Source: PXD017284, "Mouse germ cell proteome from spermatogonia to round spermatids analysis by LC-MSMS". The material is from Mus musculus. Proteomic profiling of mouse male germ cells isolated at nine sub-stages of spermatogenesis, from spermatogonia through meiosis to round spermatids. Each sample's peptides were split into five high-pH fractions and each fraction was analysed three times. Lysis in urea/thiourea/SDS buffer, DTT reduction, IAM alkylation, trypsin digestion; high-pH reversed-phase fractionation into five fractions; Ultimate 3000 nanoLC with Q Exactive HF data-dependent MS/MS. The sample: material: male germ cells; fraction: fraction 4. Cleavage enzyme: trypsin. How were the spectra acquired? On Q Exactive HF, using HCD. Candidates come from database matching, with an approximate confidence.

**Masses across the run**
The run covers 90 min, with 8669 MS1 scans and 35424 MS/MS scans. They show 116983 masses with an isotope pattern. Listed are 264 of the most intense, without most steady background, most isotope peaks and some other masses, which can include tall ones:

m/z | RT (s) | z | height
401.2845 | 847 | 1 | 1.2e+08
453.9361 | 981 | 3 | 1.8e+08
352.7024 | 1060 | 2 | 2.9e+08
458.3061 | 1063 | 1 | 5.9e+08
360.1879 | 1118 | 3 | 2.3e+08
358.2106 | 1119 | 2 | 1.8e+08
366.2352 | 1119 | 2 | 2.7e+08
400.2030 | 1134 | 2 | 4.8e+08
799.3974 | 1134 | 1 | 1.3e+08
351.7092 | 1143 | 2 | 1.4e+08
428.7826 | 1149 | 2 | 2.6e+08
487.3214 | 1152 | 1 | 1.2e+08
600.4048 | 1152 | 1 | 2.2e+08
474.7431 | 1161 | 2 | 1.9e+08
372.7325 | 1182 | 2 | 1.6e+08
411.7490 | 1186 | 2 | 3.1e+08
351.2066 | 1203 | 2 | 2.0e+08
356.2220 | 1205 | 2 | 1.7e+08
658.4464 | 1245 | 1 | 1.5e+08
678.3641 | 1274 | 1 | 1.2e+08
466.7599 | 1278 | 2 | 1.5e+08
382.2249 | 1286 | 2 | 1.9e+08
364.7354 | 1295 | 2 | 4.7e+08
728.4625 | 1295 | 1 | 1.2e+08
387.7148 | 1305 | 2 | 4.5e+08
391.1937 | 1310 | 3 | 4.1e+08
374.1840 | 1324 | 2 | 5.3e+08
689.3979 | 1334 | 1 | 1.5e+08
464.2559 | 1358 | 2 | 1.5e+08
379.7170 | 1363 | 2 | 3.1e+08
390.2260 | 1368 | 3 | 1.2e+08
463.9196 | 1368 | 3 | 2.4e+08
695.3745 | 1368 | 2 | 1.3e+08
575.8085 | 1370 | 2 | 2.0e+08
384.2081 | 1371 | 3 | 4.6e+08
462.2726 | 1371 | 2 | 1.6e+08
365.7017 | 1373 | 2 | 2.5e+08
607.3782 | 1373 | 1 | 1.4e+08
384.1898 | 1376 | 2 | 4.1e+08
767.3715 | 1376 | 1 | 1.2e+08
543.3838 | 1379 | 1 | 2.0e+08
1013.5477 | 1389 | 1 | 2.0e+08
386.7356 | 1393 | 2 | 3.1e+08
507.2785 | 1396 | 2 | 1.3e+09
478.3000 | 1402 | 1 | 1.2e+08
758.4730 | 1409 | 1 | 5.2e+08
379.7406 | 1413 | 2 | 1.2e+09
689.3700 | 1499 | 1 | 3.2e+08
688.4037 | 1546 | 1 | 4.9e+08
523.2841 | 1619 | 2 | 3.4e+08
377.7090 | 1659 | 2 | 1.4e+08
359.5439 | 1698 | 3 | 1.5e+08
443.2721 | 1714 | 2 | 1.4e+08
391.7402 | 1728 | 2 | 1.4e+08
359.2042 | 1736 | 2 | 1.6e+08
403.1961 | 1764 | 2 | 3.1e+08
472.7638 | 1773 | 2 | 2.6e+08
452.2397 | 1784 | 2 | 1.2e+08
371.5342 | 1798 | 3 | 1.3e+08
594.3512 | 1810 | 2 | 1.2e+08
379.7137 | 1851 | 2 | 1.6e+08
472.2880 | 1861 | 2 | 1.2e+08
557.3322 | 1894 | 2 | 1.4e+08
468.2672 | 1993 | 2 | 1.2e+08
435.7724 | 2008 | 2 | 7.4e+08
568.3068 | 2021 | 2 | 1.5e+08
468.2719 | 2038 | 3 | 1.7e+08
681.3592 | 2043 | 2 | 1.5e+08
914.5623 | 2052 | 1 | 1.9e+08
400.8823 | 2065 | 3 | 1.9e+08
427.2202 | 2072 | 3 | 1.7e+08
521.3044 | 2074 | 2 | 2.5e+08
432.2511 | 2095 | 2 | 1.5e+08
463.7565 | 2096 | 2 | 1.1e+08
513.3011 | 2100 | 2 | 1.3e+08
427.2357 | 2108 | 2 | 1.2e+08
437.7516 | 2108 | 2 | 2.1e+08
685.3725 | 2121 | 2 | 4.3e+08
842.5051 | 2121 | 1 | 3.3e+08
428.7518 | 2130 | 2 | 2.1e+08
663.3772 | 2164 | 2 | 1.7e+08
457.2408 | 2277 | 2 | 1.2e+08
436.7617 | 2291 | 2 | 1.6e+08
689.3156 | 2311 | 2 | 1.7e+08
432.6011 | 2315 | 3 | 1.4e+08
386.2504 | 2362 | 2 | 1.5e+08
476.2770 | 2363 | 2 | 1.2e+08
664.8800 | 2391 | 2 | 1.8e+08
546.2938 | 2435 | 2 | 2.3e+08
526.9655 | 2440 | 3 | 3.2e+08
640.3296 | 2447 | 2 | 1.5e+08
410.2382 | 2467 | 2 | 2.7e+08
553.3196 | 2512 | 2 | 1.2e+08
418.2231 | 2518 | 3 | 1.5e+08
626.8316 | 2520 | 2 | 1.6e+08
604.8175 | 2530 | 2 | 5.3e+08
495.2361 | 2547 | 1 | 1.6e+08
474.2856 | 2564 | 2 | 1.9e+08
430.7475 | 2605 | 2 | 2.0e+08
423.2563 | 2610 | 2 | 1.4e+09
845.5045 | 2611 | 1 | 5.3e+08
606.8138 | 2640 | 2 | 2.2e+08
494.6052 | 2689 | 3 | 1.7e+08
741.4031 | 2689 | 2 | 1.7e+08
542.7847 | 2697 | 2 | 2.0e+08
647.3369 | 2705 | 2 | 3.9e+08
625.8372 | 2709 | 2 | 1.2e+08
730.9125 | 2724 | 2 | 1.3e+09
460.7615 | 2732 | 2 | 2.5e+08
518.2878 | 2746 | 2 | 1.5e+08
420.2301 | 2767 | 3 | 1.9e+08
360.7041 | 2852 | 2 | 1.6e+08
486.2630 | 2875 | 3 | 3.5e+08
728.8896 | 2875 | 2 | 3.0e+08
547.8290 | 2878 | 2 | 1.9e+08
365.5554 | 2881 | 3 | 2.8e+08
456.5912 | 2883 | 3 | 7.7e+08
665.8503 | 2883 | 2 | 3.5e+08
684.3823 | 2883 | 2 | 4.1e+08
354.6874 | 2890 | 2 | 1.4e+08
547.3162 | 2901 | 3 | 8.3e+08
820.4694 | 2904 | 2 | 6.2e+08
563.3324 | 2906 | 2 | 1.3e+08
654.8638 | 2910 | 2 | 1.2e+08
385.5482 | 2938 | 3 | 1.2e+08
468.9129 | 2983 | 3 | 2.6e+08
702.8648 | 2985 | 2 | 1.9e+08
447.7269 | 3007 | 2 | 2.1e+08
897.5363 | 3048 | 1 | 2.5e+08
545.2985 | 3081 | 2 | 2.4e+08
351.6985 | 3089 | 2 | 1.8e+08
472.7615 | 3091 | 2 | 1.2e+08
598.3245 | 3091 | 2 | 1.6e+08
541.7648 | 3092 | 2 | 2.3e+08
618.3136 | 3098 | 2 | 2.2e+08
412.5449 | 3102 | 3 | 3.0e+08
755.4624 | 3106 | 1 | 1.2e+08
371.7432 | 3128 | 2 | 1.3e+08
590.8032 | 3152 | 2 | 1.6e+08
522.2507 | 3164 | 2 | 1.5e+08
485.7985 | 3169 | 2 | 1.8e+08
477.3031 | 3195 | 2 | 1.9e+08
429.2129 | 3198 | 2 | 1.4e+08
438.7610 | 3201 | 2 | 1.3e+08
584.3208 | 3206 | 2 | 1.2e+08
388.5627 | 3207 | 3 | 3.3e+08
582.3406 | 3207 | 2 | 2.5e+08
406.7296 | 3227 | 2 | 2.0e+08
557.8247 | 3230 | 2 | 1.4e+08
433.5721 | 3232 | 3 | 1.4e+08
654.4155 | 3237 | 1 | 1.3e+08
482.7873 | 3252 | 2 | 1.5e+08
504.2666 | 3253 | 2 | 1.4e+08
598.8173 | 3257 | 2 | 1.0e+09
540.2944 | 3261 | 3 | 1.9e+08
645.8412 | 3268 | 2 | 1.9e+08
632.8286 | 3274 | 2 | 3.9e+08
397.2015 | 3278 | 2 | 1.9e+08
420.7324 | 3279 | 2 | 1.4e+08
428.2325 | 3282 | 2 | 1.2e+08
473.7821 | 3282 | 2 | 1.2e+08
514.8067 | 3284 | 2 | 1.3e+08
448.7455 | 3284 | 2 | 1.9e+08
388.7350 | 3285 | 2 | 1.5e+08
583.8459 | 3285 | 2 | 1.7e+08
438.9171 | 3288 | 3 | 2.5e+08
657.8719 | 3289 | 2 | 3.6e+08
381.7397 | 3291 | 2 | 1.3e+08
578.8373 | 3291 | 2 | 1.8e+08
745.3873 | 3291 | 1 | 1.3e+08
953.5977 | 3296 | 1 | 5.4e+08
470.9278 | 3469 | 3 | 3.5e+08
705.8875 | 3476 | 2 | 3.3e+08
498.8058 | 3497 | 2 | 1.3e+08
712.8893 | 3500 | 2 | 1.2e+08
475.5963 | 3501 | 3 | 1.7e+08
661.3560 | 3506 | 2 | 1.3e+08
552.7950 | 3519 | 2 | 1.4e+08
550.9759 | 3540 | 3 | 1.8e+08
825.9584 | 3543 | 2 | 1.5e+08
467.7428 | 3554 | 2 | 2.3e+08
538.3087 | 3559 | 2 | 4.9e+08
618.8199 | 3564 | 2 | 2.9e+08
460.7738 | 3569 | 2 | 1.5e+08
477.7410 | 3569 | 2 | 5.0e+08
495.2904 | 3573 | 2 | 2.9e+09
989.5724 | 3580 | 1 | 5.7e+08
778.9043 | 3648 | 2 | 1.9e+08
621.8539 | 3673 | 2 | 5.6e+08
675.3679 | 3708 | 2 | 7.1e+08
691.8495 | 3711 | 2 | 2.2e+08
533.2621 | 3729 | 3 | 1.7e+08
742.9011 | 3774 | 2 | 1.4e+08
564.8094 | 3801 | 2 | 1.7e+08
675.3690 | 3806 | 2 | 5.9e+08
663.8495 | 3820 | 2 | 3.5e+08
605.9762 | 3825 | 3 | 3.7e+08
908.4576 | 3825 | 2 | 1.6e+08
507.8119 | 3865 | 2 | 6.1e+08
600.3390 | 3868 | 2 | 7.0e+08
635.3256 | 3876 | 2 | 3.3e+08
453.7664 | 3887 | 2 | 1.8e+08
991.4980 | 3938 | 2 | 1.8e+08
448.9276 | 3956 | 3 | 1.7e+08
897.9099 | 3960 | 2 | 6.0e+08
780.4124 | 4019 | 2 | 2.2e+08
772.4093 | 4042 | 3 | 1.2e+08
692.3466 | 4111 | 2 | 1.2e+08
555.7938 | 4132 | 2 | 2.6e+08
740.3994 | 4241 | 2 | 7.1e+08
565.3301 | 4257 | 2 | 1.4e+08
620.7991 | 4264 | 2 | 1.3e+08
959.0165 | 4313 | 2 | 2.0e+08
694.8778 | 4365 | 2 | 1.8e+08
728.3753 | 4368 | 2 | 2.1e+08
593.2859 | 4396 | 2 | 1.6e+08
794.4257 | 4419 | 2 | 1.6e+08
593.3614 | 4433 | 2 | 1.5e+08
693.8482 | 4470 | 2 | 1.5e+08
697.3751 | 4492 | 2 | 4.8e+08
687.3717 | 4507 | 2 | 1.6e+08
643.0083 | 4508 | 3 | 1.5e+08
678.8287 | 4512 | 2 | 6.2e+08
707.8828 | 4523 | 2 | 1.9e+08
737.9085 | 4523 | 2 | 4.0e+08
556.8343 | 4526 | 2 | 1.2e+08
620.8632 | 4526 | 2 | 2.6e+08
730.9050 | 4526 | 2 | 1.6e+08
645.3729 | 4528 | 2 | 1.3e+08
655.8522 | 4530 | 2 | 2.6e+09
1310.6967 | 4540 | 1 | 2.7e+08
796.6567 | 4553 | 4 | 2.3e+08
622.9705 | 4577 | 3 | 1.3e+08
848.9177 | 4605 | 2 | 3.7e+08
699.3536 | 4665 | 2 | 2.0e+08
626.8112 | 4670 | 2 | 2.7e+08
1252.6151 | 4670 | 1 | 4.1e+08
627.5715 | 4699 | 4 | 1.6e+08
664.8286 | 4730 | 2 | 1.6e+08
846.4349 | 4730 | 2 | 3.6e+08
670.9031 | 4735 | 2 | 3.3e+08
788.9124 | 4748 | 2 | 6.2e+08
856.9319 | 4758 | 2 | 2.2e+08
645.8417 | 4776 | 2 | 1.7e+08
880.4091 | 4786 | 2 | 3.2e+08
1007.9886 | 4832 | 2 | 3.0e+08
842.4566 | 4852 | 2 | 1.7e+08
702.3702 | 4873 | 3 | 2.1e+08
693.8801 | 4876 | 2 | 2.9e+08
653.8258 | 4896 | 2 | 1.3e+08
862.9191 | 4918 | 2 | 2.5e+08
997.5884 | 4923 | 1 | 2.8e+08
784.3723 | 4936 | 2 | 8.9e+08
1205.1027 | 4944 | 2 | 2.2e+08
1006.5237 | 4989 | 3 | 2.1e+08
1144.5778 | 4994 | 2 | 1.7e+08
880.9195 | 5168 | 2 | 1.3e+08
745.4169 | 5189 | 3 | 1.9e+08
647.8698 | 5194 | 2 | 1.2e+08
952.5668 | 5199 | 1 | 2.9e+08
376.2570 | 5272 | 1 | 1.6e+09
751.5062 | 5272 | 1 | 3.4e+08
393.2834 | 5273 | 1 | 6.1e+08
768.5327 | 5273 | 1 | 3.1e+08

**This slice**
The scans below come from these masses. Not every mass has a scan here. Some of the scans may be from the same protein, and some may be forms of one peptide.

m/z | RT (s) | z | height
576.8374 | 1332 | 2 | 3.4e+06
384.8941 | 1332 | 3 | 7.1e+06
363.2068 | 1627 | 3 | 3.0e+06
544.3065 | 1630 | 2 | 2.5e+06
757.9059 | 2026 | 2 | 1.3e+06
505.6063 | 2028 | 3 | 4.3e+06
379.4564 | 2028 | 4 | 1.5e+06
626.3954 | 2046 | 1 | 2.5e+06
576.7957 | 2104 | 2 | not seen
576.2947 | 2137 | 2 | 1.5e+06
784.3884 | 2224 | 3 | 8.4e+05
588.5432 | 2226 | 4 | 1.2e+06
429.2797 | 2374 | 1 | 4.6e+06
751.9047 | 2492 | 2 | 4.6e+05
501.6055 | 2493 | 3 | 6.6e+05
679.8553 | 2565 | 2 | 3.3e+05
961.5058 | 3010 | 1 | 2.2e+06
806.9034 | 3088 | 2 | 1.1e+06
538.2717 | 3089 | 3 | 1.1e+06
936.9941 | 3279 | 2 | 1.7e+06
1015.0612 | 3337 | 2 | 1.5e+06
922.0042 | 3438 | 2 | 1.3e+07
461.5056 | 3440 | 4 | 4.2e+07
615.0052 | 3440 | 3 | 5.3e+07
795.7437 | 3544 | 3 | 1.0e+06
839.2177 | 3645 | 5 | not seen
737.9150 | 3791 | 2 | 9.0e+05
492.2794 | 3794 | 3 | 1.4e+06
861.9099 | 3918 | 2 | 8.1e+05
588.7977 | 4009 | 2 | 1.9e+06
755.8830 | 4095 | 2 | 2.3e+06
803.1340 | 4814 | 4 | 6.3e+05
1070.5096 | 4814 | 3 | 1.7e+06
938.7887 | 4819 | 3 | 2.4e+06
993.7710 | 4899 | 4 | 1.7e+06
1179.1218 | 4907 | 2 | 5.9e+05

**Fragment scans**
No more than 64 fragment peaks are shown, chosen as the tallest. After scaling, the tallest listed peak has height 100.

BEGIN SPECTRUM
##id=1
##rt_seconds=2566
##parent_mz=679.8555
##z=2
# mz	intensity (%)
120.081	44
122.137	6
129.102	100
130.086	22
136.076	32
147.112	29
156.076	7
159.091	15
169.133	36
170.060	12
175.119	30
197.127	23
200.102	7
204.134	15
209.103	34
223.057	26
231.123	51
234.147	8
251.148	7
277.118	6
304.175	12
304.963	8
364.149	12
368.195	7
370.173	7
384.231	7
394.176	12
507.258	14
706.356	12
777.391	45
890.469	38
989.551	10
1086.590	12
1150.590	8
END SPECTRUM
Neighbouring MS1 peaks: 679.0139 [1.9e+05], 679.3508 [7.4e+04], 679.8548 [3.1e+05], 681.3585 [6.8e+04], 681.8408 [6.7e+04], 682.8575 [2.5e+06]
First choice: ASNPVIAAQLC(+57.02)SK
P(correct): 99%
Fragment annotation: 129.102 y(1)-H2O, 777.391 y(7), 890.469 y(8), 147.112 y(1), 130.086 y(1)-NH3, 507.258 y(4), 394.176 y(3), 706.356 y(6), 1086.590 y(10), 989.551 y(9), 234.147 y(2), 370.173 b(4)

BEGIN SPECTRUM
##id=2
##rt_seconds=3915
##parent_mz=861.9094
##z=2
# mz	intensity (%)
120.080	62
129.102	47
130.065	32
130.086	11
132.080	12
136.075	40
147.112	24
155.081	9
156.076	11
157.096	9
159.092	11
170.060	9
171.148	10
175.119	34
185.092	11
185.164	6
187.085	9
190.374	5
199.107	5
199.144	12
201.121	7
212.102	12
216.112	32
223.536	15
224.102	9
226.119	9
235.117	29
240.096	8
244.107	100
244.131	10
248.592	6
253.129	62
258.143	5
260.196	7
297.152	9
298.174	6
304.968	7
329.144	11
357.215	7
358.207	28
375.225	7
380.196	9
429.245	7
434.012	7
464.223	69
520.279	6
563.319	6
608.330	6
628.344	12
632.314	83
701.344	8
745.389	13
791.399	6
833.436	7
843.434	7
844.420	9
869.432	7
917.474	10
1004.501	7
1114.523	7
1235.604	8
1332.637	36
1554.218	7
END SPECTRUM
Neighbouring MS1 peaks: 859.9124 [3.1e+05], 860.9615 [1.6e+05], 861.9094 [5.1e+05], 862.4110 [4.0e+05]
First choice: GWFPSGSSTALPAPNPH
P(correct): 98%
Fragment annotation: 244.107 b(2), 632.314 y(6), 464.223 y(4), 253.129 y(2), 120.080 imm. F, 1332.637 y(14), 216.112 a(2), 235.117 y(2)-H2O, 745.389 y(7), 212.102 internal-PN, 156.076 y(1), 159.092 imm. W, 329.144 internal-PSGS, 185.092 internal-PS, 917.474 y(9), 157.096 internal-PS-CO, 1235.604 y(13), 1004.501 y(10)

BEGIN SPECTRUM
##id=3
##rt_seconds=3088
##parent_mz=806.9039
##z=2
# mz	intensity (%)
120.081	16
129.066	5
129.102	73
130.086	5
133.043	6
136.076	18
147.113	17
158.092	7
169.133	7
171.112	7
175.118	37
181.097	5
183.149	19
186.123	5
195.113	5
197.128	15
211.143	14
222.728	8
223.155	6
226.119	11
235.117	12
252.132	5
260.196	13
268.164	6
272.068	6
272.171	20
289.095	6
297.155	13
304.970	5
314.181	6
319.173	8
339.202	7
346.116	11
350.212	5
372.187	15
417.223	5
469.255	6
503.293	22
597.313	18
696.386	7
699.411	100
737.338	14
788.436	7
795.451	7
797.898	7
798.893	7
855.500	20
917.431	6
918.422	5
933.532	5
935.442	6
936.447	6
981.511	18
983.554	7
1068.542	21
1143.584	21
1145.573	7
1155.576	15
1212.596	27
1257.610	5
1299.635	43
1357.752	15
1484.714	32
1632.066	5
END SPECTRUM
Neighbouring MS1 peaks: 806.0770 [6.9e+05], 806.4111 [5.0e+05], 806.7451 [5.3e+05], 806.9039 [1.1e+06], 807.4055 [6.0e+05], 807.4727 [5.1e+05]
First choice: KGQSGSSGEVVQFFR
P(correct): 99%
Fragment annotation: 1299.635 y(12), 175.118 y(1), 1484.714 y(14), 1212.596 y(11), 1068.542 y(9), 597.313 y(4), 981.511 y(8), 120.081 imm. F, 1155.576 y(10), 297.155 b(3)-NH3, 158.092 y(1)-NH3, 696.386 y(5), 797.898 prec-H2O^2+, 795.451 y(6), 314.181 b(3), 469.255 y(3), 917.431 b(10), 186.123 b(2)
Another precursor seems to contribute: KSEYTQPTPIQC(+57.02)QGVPVALSGR [z=3] - 319.173 y(3), 503.293 y(5), 699.411 y(7), 855.500 y(9), 935.442 b(8), 983.554 y(10), 1143.584 y(11)

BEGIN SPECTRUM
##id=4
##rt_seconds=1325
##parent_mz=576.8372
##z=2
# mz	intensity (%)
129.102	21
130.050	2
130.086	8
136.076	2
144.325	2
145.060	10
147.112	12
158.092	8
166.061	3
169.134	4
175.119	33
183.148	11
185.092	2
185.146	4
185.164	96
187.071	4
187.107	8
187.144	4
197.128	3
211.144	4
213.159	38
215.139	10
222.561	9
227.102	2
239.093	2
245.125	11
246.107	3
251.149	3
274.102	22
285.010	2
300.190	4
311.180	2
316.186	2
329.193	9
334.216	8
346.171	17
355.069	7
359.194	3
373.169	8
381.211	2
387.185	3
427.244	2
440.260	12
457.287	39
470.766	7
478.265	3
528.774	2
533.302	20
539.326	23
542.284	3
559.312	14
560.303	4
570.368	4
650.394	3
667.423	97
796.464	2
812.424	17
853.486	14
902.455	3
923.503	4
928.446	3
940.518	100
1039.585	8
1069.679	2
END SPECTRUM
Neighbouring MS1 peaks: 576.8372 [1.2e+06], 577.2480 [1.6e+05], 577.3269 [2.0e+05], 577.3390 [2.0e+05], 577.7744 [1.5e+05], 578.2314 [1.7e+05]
First choice: IVSGEPLPGRK
P(correct): 99%
Fragment annotation: 940.518 y(9), 667.423 y(6), 185.164 a(2), 457.287 y(4), 213.159 b(2), 274.102 internal-SGE, 129.102 y(1)-H2O, 853.486 y(8), 147.112 y(1), 440.260 y(4)-NH3, 183.148 internal-PL-CO, 145.060 internal-SG, 187.107 internal-VS, 373.169 internal-VSGE, 1039.585 y(10), 130.086 y(1)-NH3, 334.216 y(6)^2+, 470.766 y(9)^2+, 211.144 internal-PL, 570.368 y(5), 300.190 b(3), 187.071 internal-GE, 650.394 y(6)-NH3, 796.464 y(7), 227.102 internal-EP, 311.180 internal-PGR, 427.244 y(8)^2+

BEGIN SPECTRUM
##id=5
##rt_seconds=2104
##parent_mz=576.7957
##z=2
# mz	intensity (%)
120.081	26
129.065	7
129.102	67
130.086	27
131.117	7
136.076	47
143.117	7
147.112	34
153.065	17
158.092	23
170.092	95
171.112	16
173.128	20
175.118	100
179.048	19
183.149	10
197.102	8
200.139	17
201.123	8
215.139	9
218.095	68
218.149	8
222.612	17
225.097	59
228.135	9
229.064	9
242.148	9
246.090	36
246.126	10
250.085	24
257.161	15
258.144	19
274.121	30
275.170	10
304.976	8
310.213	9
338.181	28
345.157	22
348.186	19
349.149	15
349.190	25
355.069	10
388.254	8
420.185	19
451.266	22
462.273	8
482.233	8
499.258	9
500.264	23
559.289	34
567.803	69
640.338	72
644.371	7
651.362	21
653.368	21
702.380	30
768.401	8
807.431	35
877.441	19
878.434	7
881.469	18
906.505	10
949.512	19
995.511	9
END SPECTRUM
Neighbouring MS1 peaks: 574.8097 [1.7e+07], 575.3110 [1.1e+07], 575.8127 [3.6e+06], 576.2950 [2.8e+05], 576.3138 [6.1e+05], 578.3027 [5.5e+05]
First choice: NMVYNAAIQK via the M+1 peak
P(correct): 99%
Fragment annotation: 218.095 a(2), 129.102 y(1)-H2O, 136.076 imm. Y, 246.090 b(2), 807.431 y(7), 147.112 y(1), 130.086 y(1)-NH3, 345.157 b(3), 258.144 y(2)-NH3, 420.185 internal-YNAA, 257.161 y(2)-H2O, 349.149 internal-YNA, 906.505 y(8), 275.170 y(2), 229.064 b(2)-NH3, 388.254 y(3), 644.371 y(6)

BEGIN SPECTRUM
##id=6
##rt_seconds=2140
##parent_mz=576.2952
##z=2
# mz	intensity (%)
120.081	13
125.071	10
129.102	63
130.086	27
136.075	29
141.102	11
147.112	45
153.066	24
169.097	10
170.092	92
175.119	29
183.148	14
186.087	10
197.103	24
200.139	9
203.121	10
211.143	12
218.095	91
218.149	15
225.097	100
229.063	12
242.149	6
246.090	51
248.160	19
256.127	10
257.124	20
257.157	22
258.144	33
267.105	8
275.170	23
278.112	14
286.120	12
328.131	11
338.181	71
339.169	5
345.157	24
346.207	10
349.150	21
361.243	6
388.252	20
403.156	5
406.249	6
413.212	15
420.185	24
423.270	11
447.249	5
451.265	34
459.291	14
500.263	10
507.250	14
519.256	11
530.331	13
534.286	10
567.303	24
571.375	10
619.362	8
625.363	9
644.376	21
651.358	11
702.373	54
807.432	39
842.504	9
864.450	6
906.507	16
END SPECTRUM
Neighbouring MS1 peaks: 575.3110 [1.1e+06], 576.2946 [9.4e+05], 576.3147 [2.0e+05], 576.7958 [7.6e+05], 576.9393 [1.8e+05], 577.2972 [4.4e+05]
First choice: NMVYNAAIQK
P(correct): 99%
Fragment annotation: 218.095 a(2), 129.102 y(1)-H2O, 246.090 b(2), 147.112 y(1), 807.432 y(7), 258.144 y(2)-NH3, 136.075 imm. Y, 130.086 y(1)-NH3, 345.157 b(3), 420.185 internal-YNAA, 275.170 y(2), 257.157 y(5)-NH3^2+, 644.376 y(6), 349.150 internal-YNA, 388.252 y(3), 257.124 internal-NAA, 906.507 y(8), 459.291 y(4), 530.331 y(5), 229.063 b(2)-NH3, 328.131 b(3)-NH3

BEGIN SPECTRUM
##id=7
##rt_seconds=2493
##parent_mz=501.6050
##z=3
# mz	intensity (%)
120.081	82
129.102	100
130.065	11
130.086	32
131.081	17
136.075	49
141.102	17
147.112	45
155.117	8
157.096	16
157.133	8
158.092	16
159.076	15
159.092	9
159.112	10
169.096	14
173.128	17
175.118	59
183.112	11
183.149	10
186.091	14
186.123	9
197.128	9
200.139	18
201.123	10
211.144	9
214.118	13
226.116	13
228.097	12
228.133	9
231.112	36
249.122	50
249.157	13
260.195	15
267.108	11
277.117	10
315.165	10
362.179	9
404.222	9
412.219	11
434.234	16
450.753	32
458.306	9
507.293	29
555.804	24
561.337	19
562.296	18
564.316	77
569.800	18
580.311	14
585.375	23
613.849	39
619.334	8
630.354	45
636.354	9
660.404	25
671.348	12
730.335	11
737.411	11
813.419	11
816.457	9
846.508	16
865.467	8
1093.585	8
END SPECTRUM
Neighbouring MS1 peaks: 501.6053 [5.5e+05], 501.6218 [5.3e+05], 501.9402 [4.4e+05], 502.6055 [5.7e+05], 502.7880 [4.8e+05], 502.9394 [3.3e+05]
First choice: EFVNLNRPVASTR
P(correct): 99%
Fragment annotation: 120.081 imm. F, 564.316 y(10)^2+, 175.118 y(1), 249.122 a(2), 630.354 y(6), 613.849 y(11)^2+, 450.753 y(8)^2+, 507.293 y(9)^2+, 555.804 y(10)-NH3^2+, 562.296 b(10)-NH3^2+, 158.092 y(1)-NH3, 434.234 y(4), 277.117 b(2)

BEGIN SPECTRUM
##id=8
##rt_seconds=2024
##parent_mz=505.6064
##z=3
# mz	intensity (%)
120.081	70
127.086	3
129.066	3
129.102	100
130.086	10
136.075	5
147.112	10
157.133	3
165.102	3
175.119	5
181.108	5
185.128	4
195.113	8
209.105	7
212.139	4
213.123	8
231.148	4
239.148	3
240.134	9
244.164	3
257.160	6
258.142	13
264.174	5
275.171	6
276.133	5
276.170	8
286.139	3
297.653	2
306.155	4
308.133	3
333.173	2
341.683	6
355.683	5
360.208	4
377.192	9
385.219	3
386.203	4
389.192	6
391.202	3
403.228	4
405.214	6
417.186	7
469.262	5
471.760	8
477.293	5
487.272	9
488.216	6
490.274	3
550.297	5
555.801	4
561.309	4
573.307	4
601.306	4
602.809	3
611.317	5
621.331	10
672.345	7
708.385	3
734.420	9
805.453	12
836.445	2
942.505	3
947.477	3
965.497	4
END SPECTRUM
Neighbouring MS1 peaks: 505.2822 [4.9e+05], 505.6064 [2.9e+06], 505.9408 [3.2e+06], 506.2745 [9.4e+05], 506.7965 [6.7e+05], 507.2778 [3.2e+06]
First choice: FKEPAHALAFQQK
P(correct): 99%
Fragment annotation: 129.102 y(1)-H2O, 120.081 imm. F, 258.142 y(2)-NH3, 805.453 y(7), 621.331 y(5), 147.112 y(1), 130.086 y(1)-NH3, 734.420 y(6), 377.192 internal-PAHA, 276.170 b(2), 471.760 y(8)^2+, 405.214 b(3), 257.160 y(2)-H2O, 275.171 y(2), 611.317 y(11)-H2O^2+, 355.683 b(6)^2+, 550.297 y(4), 306.155 internal-PAH, 386.203 y(3)-NH3, 573.307 b(5), 403.228 y(3), 555.801 y(10)^2+, 561.309 internal-PAHALA, 385.219 y(3)-H2O, 391.202 b(7)^2+, 490.274 internal-PAHAL, 942.505 y(8)

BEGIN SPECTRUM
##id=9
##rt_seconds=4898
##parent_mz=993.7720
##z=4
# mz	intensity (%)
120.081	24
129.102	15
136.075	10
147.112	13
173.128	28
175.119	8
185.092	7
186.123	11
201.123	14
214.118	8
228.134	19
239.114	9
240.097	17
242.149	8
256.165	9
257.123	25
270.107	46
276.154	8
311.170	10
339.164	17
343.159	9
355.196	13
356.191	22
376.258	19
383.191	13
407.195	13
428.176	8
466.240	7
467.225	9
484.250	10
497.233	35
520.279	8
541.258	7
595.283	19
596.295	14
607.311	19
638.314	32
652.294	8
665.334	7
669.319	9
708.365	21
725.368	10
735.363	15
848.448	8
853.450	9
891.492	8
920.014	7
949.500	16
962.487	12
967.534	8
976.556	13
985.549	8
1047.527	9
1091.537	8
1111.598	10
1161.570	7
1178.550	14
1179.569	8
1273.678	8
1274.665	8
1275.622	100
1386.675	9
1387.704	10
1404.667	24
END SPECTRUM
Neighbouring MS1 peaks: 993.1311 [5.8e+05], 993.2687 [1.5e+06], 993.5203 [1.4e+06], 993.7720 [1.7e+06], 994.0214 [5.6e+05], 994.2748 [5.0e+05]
First choice: QQVQQLQILLLQAHGGTLPGDINVEPSENLQSLMEK via the M+3 peak
P(correct): 90%
Fragment annotation: 1275.622 y(11), 270.107 internal-PGD, 497.233 internal-PGDIN, 638.314 y(11)^2+, 173.128 internal-SL-CO, 257.123 b(2), 1404.667 y(12), 356.191 b(3), 708.365 b(6)-NH3, 228.134 internal-QV, 595.283 b(5)-NH3, 607.311 y(5), 339.164 b(3)-NH3, 240.097 b(2)-NH3, 949.500 b(8)-NH3, 129.102 y(1)-H2O, 735.363 y(6), 201.123 internal-SL, 407.195 y(3), 976.556 b(18)-H2O^2+, 147.112 y(1), 383.191 internal-LPGD, 962.487 y(8), 186.123 internal-NV-CO, 484.250 b(4), 1111.598 b(21)-NH3^2+, 343.159 internal-DIN, 467.225 b(4)-NH3, 669.319 internal-PSENLQ, 239.114 b(2)-H2O, 853.450 b(7), 214.118 internal-NV, 1091.537 y(9), 242.149 internal-QL, 520.279 y(4), 428.176 internal-PSEN, 985.549 b(18)^2+, 276.154 y(2), 848.448 y(7), 466.240 b(4)-H2O, 920.014 b(17)-H2O^2+, 185.092 internal-PS, 541.258 internal-PSENL

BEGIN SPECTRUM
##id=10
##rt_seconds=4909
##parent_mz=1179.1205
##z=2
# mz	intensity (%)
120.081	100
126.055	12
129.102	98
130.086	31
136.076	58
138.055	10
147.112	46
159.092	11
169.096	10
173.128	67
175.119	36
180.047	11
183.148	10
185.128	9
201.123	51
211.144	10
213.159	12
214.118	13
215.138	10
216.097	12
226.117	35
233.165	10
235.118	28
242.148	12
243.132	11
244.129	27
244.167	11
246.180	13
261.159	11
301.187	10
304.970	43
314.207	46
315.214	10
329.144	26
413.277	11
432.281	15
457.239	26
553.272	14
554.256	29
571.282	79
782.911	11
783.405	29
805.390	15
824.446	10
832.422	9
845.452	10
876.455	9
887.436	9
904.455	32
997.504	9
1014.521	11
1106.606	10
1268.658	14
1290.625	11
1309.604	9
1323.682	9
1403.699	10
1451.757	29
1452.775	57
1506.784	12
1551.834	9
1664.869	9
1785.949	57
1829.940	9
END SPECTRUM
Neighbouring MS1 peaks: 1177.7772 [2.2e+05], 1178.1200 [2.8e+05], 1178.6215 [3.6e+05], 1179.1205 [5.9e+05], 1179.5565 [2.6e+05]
First choice: VNDKNPHVALYALEVMESVVK via the M+2 peak
P(correct): 99%
Fragment annotation: 129.102 y(1)-H2O, 571.282 b(5), 136.076 imm. Y, 147.112 y(1), 904.455 b(8), 130.086 y(1)-NH3, 554.256 b(5)-NH3, 329.144 b(3), 457.239 b(4), 432.281 y(4), 805.390 b(7), 553.272 b(5)-H2O, 214.118 b(2), 246.180 y(2), 782.911 b(14)^2+, 887.436 b(8)-NH3

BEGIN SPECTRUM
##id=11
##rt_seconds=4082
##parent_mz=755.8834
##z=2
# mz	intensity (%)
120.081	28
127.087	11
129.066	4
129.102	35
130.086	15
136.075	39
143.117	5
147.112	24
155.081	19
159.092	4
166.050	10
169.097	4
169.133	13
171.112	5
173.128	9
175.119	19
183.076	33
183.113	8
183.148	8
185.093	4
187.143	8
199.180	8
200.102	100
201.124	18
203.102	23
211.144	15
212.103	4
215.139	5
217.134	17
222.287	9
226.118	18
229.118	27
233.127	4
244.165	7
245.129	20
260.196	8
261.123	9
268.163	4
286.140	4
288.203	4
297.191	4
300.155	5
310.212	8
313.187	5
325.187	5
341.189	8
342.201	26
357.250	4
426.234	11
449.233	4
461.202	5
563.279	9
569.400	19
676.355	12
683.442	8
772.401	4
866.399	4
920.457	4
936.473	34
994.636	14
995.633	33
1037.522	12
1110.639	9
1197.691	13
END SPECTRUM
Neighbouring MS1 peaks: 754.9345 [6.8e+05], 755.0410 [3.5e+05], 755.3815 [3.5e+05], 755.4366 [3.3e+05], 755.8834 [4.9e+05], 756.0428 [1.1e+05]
First choice: LDLMTPYLNTSNK via the M+1 peak
P(correct): 99%
Fragment annotation: 136.075 imm. Y, 129.102 y(1)-H2O, 936.473 y(8), 229.118 b(2), 342.201 b(3), 147.112 y(1), 201.124 a(2), 130.086 y(1)-NH3, 1037.522 y(9), 676.355 y(6), 563.279 y(5), 461.202 internal-DLMT, 449.233 y(4)

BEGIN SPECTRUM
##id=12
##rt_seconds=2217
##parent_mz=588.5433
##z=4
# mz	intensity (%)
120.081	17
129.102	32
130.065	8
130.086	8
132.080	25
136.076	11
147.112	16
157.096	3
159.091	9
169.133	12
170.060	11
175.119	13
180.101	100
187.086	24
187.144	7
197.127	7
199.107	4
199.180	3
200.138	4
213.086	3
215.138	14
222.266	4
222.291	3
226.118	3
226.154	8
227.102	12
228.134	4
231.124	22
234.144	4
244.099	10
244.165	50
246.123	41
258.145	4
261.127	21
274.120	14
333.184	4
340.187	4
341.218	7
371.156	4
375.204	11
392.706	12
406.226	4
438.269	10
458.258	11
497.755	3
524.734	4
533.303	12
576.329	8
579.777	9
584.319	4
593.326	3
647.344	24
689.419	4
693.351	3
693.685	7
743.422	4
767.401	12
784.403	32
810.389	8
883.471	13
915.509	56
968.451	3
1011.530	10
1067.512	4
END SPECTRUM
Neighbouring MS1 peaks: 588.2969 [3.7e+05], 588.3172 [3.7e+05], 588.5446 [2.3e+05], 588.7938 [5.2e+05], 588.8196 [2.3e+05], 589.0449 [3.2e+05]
First choice: SWQRPQGQDTGVQVHNSLTGR
P(correct): 98%
Fragment annotation: 246.123 a(2), 784.403 y(7), 647.344 y(6), 274.120 b(2), 175.119 y(1), 883.471 y(8), 392.706 y(7)^2+, 533.303 y(5), 1011.530 y(9), 159.091 imm. W, 693.685 y(19)^3+ isotope, 584.319 y(11)^2+, 333.184 y(3), 258.145 internal-TGV, 693.351 y(19)^3+, 497.755 y(9)-NH3^2+

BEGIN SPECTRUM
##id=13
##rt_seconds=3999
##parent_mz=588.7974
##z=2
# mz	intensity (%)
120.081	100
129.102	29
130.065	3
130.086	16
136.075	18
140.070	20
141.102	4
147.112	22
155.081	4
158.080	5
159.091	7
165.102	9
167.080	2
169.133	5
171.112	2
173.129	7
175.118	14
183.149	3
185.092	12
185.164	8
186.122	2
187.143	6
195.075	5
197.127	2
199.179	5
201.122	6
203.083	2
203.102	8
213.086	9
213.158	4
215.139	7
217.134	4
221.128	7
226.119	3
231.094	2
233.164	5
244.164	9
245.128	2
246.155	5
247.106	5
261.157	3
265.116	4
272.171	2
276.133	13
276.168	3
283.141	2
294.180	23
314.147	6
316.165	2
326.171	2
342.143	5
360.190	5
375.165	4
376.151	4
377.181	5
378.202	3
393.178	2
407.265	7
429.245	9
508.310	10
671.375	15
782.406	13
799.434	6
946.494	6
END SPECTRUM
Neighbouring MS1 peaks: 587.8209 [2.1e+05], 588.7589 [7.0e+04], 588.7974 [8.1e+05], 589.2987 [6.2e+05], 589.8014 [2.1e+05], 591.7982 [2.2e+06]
First choice: ETFQYTLFK
P(correct): 99%
Fragment annotation: 120.081 imm. F, 129.102 y(1)-H2O, 294.180 y(2), 147.112 y(1), 136.075 imm. Y, 130.086 y(1)-NH3, 671.375 y(5), 276.133 internal-FQ, 782.406 y(6)-NH3, 508.310 y(4), 213.086 b(2)-H2O, 203.102 a(2), 215.139 internal-TL, 407.265 y(3), 946.494 y(7), 187.143 internal-TL-CO, 799.434 y(6), 360.190 internal-YTL-H2O, 247.106 internal-YT-H2O, 377.181 internal-TFQ, 233.164 internal-LF-CO, 265.116 internal-YT, 375.165 internal-QYT-H2O, 261.157 internal-LF, 276.168 y(2)-H2O, 378.202 internal-YTL, 197.127 internal-TL-H2O, 393.178 internal-QYT, 231.094 b(2)

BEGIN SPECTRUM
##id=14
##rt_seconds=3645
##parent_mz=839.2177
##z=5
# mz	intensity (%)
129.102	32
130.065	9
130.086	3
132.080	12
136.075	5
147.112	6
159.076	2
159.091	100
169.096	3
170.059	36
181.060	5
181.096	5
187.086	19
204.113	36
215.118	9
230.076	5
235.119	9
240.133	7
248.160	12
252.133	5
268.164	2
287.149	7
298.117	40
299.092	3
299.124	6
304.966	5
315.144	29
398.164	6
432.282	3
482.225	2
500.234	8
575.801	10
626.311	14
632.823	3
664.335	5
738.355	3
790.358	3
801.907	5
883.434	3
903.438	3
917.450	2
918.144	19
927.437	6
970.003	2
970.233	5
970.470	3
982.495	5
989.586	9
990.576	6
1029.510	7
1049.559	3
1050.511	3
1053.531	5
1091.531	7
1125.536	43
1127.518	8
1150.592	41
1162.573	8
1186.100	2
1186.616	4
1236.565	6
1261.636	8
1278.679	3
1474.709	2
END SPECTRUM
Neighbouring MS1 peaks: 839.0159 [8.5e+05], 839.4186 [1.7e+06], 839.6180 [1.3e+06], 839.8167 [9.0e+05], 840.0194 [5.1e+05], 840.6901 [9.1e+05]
First choice: no reliable match

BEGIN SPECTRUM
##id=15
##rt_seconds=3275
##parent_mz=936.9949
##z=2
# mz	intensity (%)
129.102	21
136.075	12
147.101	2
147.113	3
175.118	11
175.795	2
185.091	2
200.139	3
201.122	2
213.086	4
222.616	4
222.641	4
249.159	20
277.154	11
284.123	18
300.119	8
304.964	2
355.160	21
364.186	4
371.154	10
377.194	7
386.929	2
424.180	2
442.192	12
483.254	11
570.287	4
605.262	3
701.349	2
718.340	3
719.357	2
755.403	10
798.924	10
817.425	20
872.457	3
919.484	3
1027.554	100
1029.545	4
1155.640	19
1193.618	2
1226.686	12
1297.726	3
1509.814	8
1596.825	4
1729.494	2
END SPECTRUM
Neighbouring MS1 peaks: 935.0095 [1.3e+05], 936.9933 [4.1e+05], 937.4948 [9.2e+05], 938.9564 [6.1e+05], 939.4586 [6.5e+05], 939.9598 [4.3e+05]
First choice: YISPDAAKPIPITEAMR
P(correct): 99%
Fragment annotation: 1027.554 y(9), 355.160 internal-PDAA, 249.159 a(2), 817.425 y(7), 1155.640 y(10), 284.123 internal-PDA, 136.075 imm. Y, 1226.686 y(11), 277.154 b(2), 175.118 y(1), 483.254 internal-PDAAK, 371.154 internal-SPDA, 798.924 y(15)^2+, 755.403 y(14)^2+, 300.119 internal-SPD, 1509.814 y(14), 377.194 y(3), 364.186 b(3), 213.086 internal-PD, 1596.825 y(15), 200.139 internal-AK, 1297.726 y(12), 718.340 b(7), 201.122 internal-IS, 185.091 internal-SP

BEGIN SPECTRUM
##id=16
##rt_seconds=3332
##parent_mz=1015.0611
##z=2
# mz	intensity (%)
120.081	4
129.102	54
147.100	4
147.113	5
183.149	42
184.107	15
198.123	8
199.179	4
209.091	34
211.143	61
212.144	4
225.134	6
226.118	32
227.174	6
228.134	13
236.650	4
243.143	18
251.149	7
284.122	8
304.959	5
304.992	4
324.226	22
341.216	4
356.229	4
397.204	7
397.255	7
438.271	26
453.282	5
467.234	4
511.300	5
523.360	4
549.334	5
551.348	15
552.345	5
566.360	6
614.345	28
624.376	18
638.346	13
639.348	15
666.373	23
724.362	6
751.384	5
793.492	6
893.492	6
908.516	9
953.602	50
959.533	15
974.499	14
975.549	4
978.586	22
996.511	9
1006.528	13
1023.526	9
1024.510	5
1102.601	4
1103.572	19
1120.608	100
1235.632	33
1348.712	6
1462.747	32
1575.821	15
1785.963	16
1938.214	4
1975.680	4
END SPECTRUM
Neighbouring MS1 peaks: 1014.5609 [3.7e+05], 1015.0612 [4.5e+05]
First choice: NKPIINIDPQAAELNHLK via the M+1 peak
P(correct): 99%
Fragment annotation: 1120.608 y(10), 129.102 y(1)-H2O, 1235.632 y(11), 1462.747 y(13), 226.118 b(2)-NH3, 438.271 internal-PIIN, 324.226 internal-PII, 1103.572 y(10)-NH3, 243.143 b(2), 624.376 y(5), 1785.963 y(16), 551.348 internal-PIINI, 1575.821 y(14), 1006.528 y(9)-NH3, 638.346 b(12)^2+, 908.516 b(8), 397.255 y(3), 1348.712 y(12), 893.492 y(16)^2+, 566.360 b(5), 793.492 b(7), 225.134 b(2)-H2O, 147.113 y(1), 453.282 b(4), 511.300 y(4), 549.334 b(5)-NH3, 1102.601 y(10)-H2O, 341.216 internal-IIN

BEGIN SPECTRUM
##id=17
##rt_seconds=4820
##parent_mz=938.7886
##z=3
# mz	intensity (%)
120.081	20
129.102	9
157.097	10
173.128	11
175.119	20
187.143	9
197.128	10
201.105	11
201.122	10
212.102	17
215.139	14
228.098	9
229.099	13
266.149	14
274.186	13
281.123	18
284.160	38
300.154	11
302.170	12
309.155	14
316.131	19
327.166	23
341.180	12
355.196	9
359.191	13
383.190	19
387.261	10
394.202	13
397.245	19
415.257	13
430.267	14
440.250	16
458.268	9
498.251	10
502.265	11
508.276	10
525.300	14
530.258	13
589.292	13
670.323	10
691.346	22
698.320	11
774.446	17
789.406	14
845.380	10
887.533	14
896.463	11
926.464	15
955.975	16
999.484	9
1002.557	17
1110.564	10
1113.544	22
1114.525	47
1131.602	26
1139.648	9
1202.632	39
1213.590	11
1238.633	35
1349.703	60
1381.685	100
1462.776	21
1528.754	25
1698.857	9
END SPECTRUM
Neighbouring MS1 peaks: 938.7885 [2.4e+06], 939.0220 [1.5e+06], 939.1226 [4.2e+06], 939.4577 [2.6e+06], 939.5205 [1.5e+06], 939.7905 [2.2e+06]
First choice: VGSTIMPMSPDGLFPAVGMHSLGEEVR
P(correct): 99%
Fragment annotation: 1381.685 y(13), 1114.525 y(10), 1528.754 y(14), 327.166 b(4)-H2O, 1113.544 b(22)^2+, 691.346 y(13)^2+, 120.081 imm. F, 175.119 y(1), 383.190 internal-PDGL, 316.131 internal-PMS, 955.975 y(18)^2+, 440.250 b(5)-H2O, 926.464 y(8), 789.406 y(7), 589.292 b(6), 274.186 y(2), 530.258 internal-PDGLF, 359.191 internal-GSTI, 1213.590 y(11), 300.154 internal-LGE, 157.097 b(2), 1698.857 y(16), 129.102 a(2), 999.484 y(19)^2+
Another precursor seems to contribute: LTSIIFAEDITTGQVLR [z=2] - 215.139 b(2), 302.170 b(3), 774.446 y(7), 887.533 y(8), 1002.557 y(9), 1131.602 y(10), 1202.632 y(11), 1349.703 y(12), 1462.776 y(13)

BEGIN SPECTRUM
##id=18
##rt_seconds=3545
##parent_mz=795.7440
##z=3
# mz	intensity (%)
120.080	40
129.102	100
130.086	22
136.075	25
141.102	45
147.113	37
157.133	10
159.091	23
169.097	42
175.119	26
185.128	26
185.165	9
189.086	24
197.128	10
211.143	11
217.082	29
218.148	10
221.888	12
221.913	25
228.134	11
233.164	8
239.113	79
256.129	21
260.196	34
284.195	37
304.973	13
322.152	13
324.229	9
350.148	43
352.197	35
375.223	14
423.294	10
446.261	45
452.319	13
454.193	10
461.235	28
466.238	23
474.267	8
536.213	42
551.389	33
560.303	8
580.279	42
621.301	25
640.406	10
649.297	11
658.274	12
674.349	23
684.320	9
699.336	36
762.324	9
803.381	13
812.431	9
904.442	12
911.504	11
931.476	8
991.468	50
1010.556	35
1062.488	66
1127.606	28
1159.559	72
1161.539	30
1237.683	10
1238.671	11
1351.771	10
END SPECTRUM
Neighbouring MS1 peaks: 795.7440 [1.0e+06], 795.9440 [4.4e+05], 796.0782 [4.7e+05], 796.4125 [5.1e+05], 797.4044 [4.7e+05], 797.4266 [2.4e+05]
First choice: SEATTWKPLLVPASTENVNEAK
P(correct): 99%
Fragment annotation: 129.102 y(1)-H2O, 1159.559 y(11), 991.468 y(9), 580.279 y(11)^2+, 147.113 y(1), 217.082 b(2), 1127.606 b(10), 461.235 y(4), 621.301 y(12)-NH3^2+, 189.086 a(2), 674.349 y(6), 159.091 imm. W, 130.086 y(1)-NH3, 256.129 internal-PAS, 803.381 y(7), 904.442 y(8), 218.148 y(2), 423.294 internal-PLLV, 324.229 internal-PLL, 560.303 y(5)

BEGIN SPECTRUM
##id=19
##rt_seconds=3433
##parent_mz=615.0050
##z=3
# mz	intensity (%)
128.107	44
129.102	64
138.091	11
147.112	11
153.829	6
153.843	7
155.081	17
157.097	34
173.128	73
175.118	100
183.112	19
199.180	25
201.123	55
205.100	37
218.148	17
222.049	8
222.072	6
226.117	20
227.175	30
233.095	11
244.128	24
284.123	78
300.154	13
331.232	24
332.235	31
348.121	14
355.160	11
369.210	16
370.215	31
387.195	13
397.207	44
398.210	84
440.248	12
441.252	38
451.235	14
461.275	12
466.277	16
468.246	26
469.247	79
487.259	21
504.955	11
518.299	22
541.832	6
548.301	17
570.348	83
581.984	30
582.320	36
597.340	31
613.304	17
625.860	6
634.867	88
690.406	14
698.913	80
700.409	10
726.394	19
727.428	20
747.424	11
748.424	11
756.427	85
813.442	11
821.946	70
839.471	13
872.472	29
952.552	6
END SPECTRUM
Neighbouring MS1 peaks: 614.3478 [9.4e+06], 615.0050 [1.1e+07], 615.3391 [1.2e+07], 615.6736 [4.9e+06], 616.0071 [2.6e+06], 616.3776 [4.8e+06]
First choice: VTMDKEGLLLLSRPDR
P(correct): 99%
Fragment annotation: 175.118 y(1), 634.867 y(11)^2+, 756.427 y(13)^2+, 570.348 y(10)^2+, 698.913 y(12)^2+, 173.128 a(2), 821.946 y(14)^2+, 201.123 b(2), 205.100 internal-TM-CO, 582.320 y(15)^3+ isotope, 227.175 internal-LL, 581.984 y(15)^3+, 872.472 y(15)^2+, 199.180 internal-LL-CO, 244.128 internal-DK, 726.394 y(6)-NH3, 183.112 b(2)-H2O, 613.304 y(5)-NH3, 548.301 y(14)^3+, 690.406 y(12)-NH3^2+, 348.121 internal-TMD, 387.195 y(3), 300.154 internal-EGL, 839.471 y(7)-NH3, 813.442 y(14)-NH3^2+, 233.095 internal-TM, 747.424 y(13)-H2O^2+, 952.552 y(8)-NH3, 541.832 y(9)^2+, 625.860 y(11)-H2O^2+

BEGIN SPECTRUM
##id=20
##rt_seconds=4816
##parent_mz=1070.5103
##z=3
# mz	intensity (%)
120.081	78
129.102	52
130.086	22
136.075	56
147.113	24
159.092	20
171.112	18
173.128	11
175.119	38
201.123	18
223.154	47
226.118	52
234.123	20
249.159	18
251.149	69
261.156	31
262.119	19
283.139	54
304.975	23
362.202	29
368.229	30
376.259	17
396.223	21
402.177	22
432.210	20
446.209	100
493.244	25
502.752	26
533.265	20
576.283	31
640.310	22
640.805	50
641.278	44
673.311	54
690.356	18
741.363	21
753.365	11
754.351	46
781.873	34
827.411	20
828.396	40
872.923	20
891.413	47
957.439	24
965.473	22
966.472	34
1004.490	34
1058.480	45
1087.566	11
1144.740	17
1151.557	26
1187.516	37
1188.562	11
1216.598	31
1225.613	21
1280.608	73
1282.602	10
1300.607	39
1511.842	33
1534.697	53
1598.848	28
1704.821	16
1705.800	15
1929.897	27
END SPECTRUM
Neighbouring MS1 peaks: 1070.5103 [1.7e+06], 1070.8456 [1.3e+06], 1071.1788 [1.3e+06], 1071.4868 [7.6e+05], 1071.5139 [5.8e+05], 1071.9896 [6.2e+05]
First choice: HLQM(+15.99)DIHIFEPQGISFLETESTFMTNK
P(correct): 99%
Fragment annotation: 446.209 b(7)^2+, 120.081 imm. F, 1280.608 b(10), 251.149 b(2), 283.139 internal-PQG, 1534.697 y(13), 129.102 y(1)-H2O, 226.118 internal-PQ, 640.805 b(10)^2+, 891.413 b(7), 223.154 a(2), 754.351 b(6), 1058.480 y(9), 641.278 b(5), 828.396 y(7), 1300.607 y(11), 1187.516 y(10), 1004.490 b(8), 781.873 b(13)^2+, 261.156 y(2), 576.283 b(9)^2+, 362.202 y(3), 1929.897 y(17), 1151.557 b(9), 502.752 b(8)^2+, 493.244 y(4), 147.113 y(1), 957.439 y(8), 640.310 y(5), 965.473 y(17)^2+, 130.086 y(1)-NH3, 396.223 internal-PQGI, 741.363 y(6), 872.923 b(15)-H2O^2+, 827.411 b(7)-CH4SO, 690.356 b(6)-CH4SO, 171.112 internal-GI, 201.123 internal-IS, 1704.821 y(15), 173.128 internal-IS-CO, 753.365 b(12)^2+, 1087.566 b(9)-CH4SO, 1282.602 y(11)-H2O

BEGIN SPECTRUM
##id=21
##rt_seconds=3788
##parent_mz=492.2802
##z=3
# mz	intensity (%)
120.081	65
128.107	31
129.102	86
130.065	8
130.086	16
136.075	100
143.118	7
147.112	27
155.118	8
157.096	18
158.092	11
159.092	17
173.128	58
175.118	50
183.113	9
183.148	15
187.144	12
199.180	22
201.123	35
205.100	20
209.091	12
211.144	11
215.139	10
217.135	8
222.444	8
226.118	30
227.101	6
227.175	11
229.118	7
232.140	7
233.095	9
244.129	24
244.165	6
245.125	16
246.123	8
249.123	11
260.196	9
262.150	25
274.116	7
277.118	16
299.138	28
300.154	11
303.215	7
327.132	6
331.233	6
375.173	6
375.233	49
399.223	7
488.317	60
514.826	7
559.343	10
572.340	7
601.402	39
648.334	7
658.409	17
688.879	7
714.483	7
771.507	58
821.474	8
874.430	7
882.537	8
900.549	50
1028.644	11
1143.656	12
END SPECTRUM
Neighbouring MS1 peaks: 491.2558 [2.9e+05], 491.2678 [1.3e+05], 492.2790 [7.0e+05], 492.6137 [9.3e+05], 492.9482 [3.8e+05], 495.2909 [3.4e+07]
Relative to scan 19, this peptide measures about 368.17 Da lighter. Recurring here: that scan's b(2) and y(1). Moved by the same mass, divided by the ion's charge: that scan's y(12)^2+ to 514.826 (y(9)^2+ here), y(13)^2+ to 572.340 (y(10)^2+ here).
First choice: VTMDKEGLLLLSR
P(correct): 99%
Fragment annotation: 488.317 y(4), 771.507 y(7), 173.128 a(2), 900.549 y(8), 175.118 y(1), 375.233 y(3), 601.402 y(5), 201.123 b(2), 262.150 y(2), 244.129 internal-DK, 199.180 internal-LL-CO, 205.100 internal-TM-CO, 245.125 y(2)-NH3, 300.154 internal-EGL, 227.175 internal-LL, 1028.644 y(9), 158.092 y(1)-NH3, 233.095 internal-TM, 183.113 b(2)-H2O, 882.537 y(8)-H2O, 714.483 y(6), 572.340 y(10)^2+, 874.430 b(8), 514.826 y(9)^2+

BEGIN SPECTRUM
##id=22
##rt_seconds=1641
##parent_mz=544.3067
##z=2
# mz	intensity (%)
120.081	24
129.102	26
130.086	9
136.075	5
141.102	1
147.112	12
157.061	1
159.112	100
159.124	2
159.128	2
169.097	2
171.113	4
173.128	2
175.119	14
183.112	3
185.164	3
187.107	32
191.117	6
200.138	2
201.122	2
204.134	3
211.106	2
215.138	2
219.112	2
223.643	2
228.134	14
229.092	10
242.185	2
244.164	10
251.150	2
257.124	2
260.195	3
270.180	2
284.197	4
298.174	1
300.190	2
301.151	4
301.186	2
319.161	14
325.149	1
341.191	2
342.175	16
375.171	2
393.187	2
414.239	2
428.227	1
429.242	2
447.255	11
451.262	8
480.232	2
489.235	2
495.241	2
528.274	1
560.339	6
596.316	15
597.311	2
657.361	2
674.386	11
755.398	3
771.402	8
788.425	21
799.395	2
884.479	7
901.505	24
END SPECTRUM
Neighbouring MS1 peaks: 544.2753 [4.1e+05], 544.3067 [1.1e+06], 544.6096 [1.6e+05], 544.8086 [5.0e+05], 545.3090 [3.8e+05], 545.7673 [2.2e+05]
First choice: SVLNNLKGDK
P(correct): 99%
Fragment annotation: 159.112 a(2), 187.107 b(2), 129.102 y(1)-H2O, 901.505 y(8), 788.425 y(7), 342.175 internal-LNN, 319.161 y(3), 228.134 internal-LN, 147.112 y(1), 447.255 y(4), 674.386 y(6), 229.092 internal-NN, 130.086 y(1)-NH3, 771.402 y(7)-NH3, 451.262 y(8)^2+, 884.479 y(8)-NH3, 560.339 y(5), 301.151 y(3)-H2O, 200.138 internal-LN-CO, 429.242 y(4)-H2O, 300.190 b(3), 242.185 internal-LK, 169.097 b(2)-H2O, 414.239 b(4), 657.361 y(6)-NH3, 528.274 b(5)

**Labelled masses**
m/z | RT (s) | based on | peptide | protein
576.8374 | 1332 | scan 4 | IVSGEPLPGRK | Larp7
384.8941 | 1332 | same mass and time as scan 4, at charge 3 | IVSGEPLPGRK | Larp7
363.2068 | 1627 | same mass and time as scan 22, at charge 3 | SVLNNLKGDK | Gtf2e1
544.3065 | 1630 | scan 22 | SVLNNLKGDK | Gtf2e1
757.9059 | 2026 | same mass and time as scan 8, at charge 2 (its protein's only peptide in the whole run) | FKEPAHALAFQQK | Rbm33 (rests on one peptide)
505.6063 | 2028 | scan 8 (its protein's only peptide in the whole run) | FKEPAHALAFQQK | Rbm33 (rests on one peptide)
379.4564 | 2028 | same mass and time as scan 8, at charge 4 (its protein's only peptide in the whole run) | FKEPAHALAFQQK | Rbm33 (rests on one peptide)
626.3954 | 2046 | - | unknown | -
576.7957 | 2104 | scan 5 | NMVYNAAIQK via the M+1 peak | Prmt9
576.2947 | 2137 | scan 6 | NMVYNAAIQK | Prmt9
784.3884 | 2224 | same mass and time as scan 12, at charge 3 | SWQRPQGQDTGVQVHNSLTGR | Cars2
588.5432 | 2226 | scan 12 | SWQRPQGQDTGVQVHNSLTGR | Cars2
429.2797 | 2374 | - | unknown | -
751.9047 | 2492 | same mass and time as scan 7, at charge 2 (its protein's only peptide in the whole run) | EFVNLNRPVASTR | Tsr3 (rests on one peptide)
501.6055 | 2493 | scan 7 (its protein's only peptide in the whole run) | EFVNLNRPVASTR | Tsr3 (rests on one peptide)
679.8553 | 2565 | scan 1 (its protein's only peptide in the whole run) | ASNPVIAAQLC(+57.02)SK | Epb41l4b (rests on one peptide)
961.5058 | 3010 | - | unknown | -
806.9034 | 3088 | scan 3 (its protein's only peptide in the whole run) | KGQSGSSGEVVQFFR | Rpap2 (rests on one peptide)
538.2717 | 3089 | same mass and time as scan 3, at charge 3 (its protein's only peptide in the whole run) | KGQSGSSGEVVQFFR | Rpap2 (rests on one peptide)
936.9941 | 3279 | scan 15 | YISPDAAKPIPITEAMR | Akap10
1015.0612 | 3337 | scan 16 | NKPIINIDPQAAELNHLK via the M+1 peak | Kif4
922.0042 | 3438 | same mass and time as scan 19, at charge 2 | VTMDKEGLLLLSRPDR | ITIH4 of Bos taurus, a contaminant
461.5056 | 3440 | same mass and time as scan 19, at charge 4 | VTMDKEGLLLLSRPDR | ITIH4 of Bos taurus, a contaminant
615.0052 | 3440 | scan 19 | VTMDKEGLLLLSRPDR | ITIH4 of Bos taurus, a contaminant
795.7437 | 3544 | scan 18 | SEATTWKPLLVPASTENVNEAK | ITIH4 of Bos taurus, a contaminant
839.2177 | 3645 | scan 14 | unknown | -
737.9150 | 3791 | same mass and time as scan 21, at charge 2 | VTMDKEGLLLLSR | ITIH4 of Bos taurus, a contaminant
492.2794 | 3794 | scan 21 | VTMDKEGLLLLSR | ITIH4 of Bos taurus, a contaminant
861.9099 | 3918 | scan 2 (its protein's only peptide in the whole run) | GWFPSGSSTALPAPNPH | P33monox (rests on one peptide)
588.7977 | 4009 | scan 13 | ETFQYTLFK | Prmt9
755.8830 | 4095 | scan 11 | LDLMTPYLNTSNK via the M+1 peak | Prmt9
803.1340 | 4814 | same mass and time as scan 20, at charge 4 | HLQM(+15.99)DIHIFEPQGISFLETESTFMTNK | ITIH4 of Bos taurus, a contaminant
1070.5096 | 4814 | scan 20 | HLQM(+15.99)DIHIFEPQGISFLETESTFMTNK | ITIH4 of Bos taurus, a contaminant
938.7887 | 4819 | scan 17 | VGSTIMPMSPDGLFPAVGMHSLGEEVR | Spryd3
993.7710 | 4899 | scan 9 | QQVQQLQILLLQAHGGTLPGDINVEPSENLQSLMEK via the M+3 peak | Kif4
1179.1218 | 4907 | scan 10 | VNDKNPHVALYALEVMESVVK via the M+2 peak | Hgs

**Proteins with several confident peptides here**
- Scans 5, 6, 11 and 13: 3 peptides of Protein arginine N-methyltransferase 9 (Prmt9, Q3U3W5). These scans cover residues 64-72, 163-172 and 760-772 of its 846 residues.
- Scans 9 and 16: 2 peptides of Chromosome-associated kinesin KIF4 (Kif4, P33174). These scans cover residues 339-392 of its 1231 residues.
- Scans 18, 19, 20 and 21: 4 peptides of Inter-alpha-trypsin inhibitor heavy chain H4 (ITIH4, Q3T052, Bos taurus), a common contaminant. These scans cover residues 172-198, 318-339 and 813-828 of its 916 residues.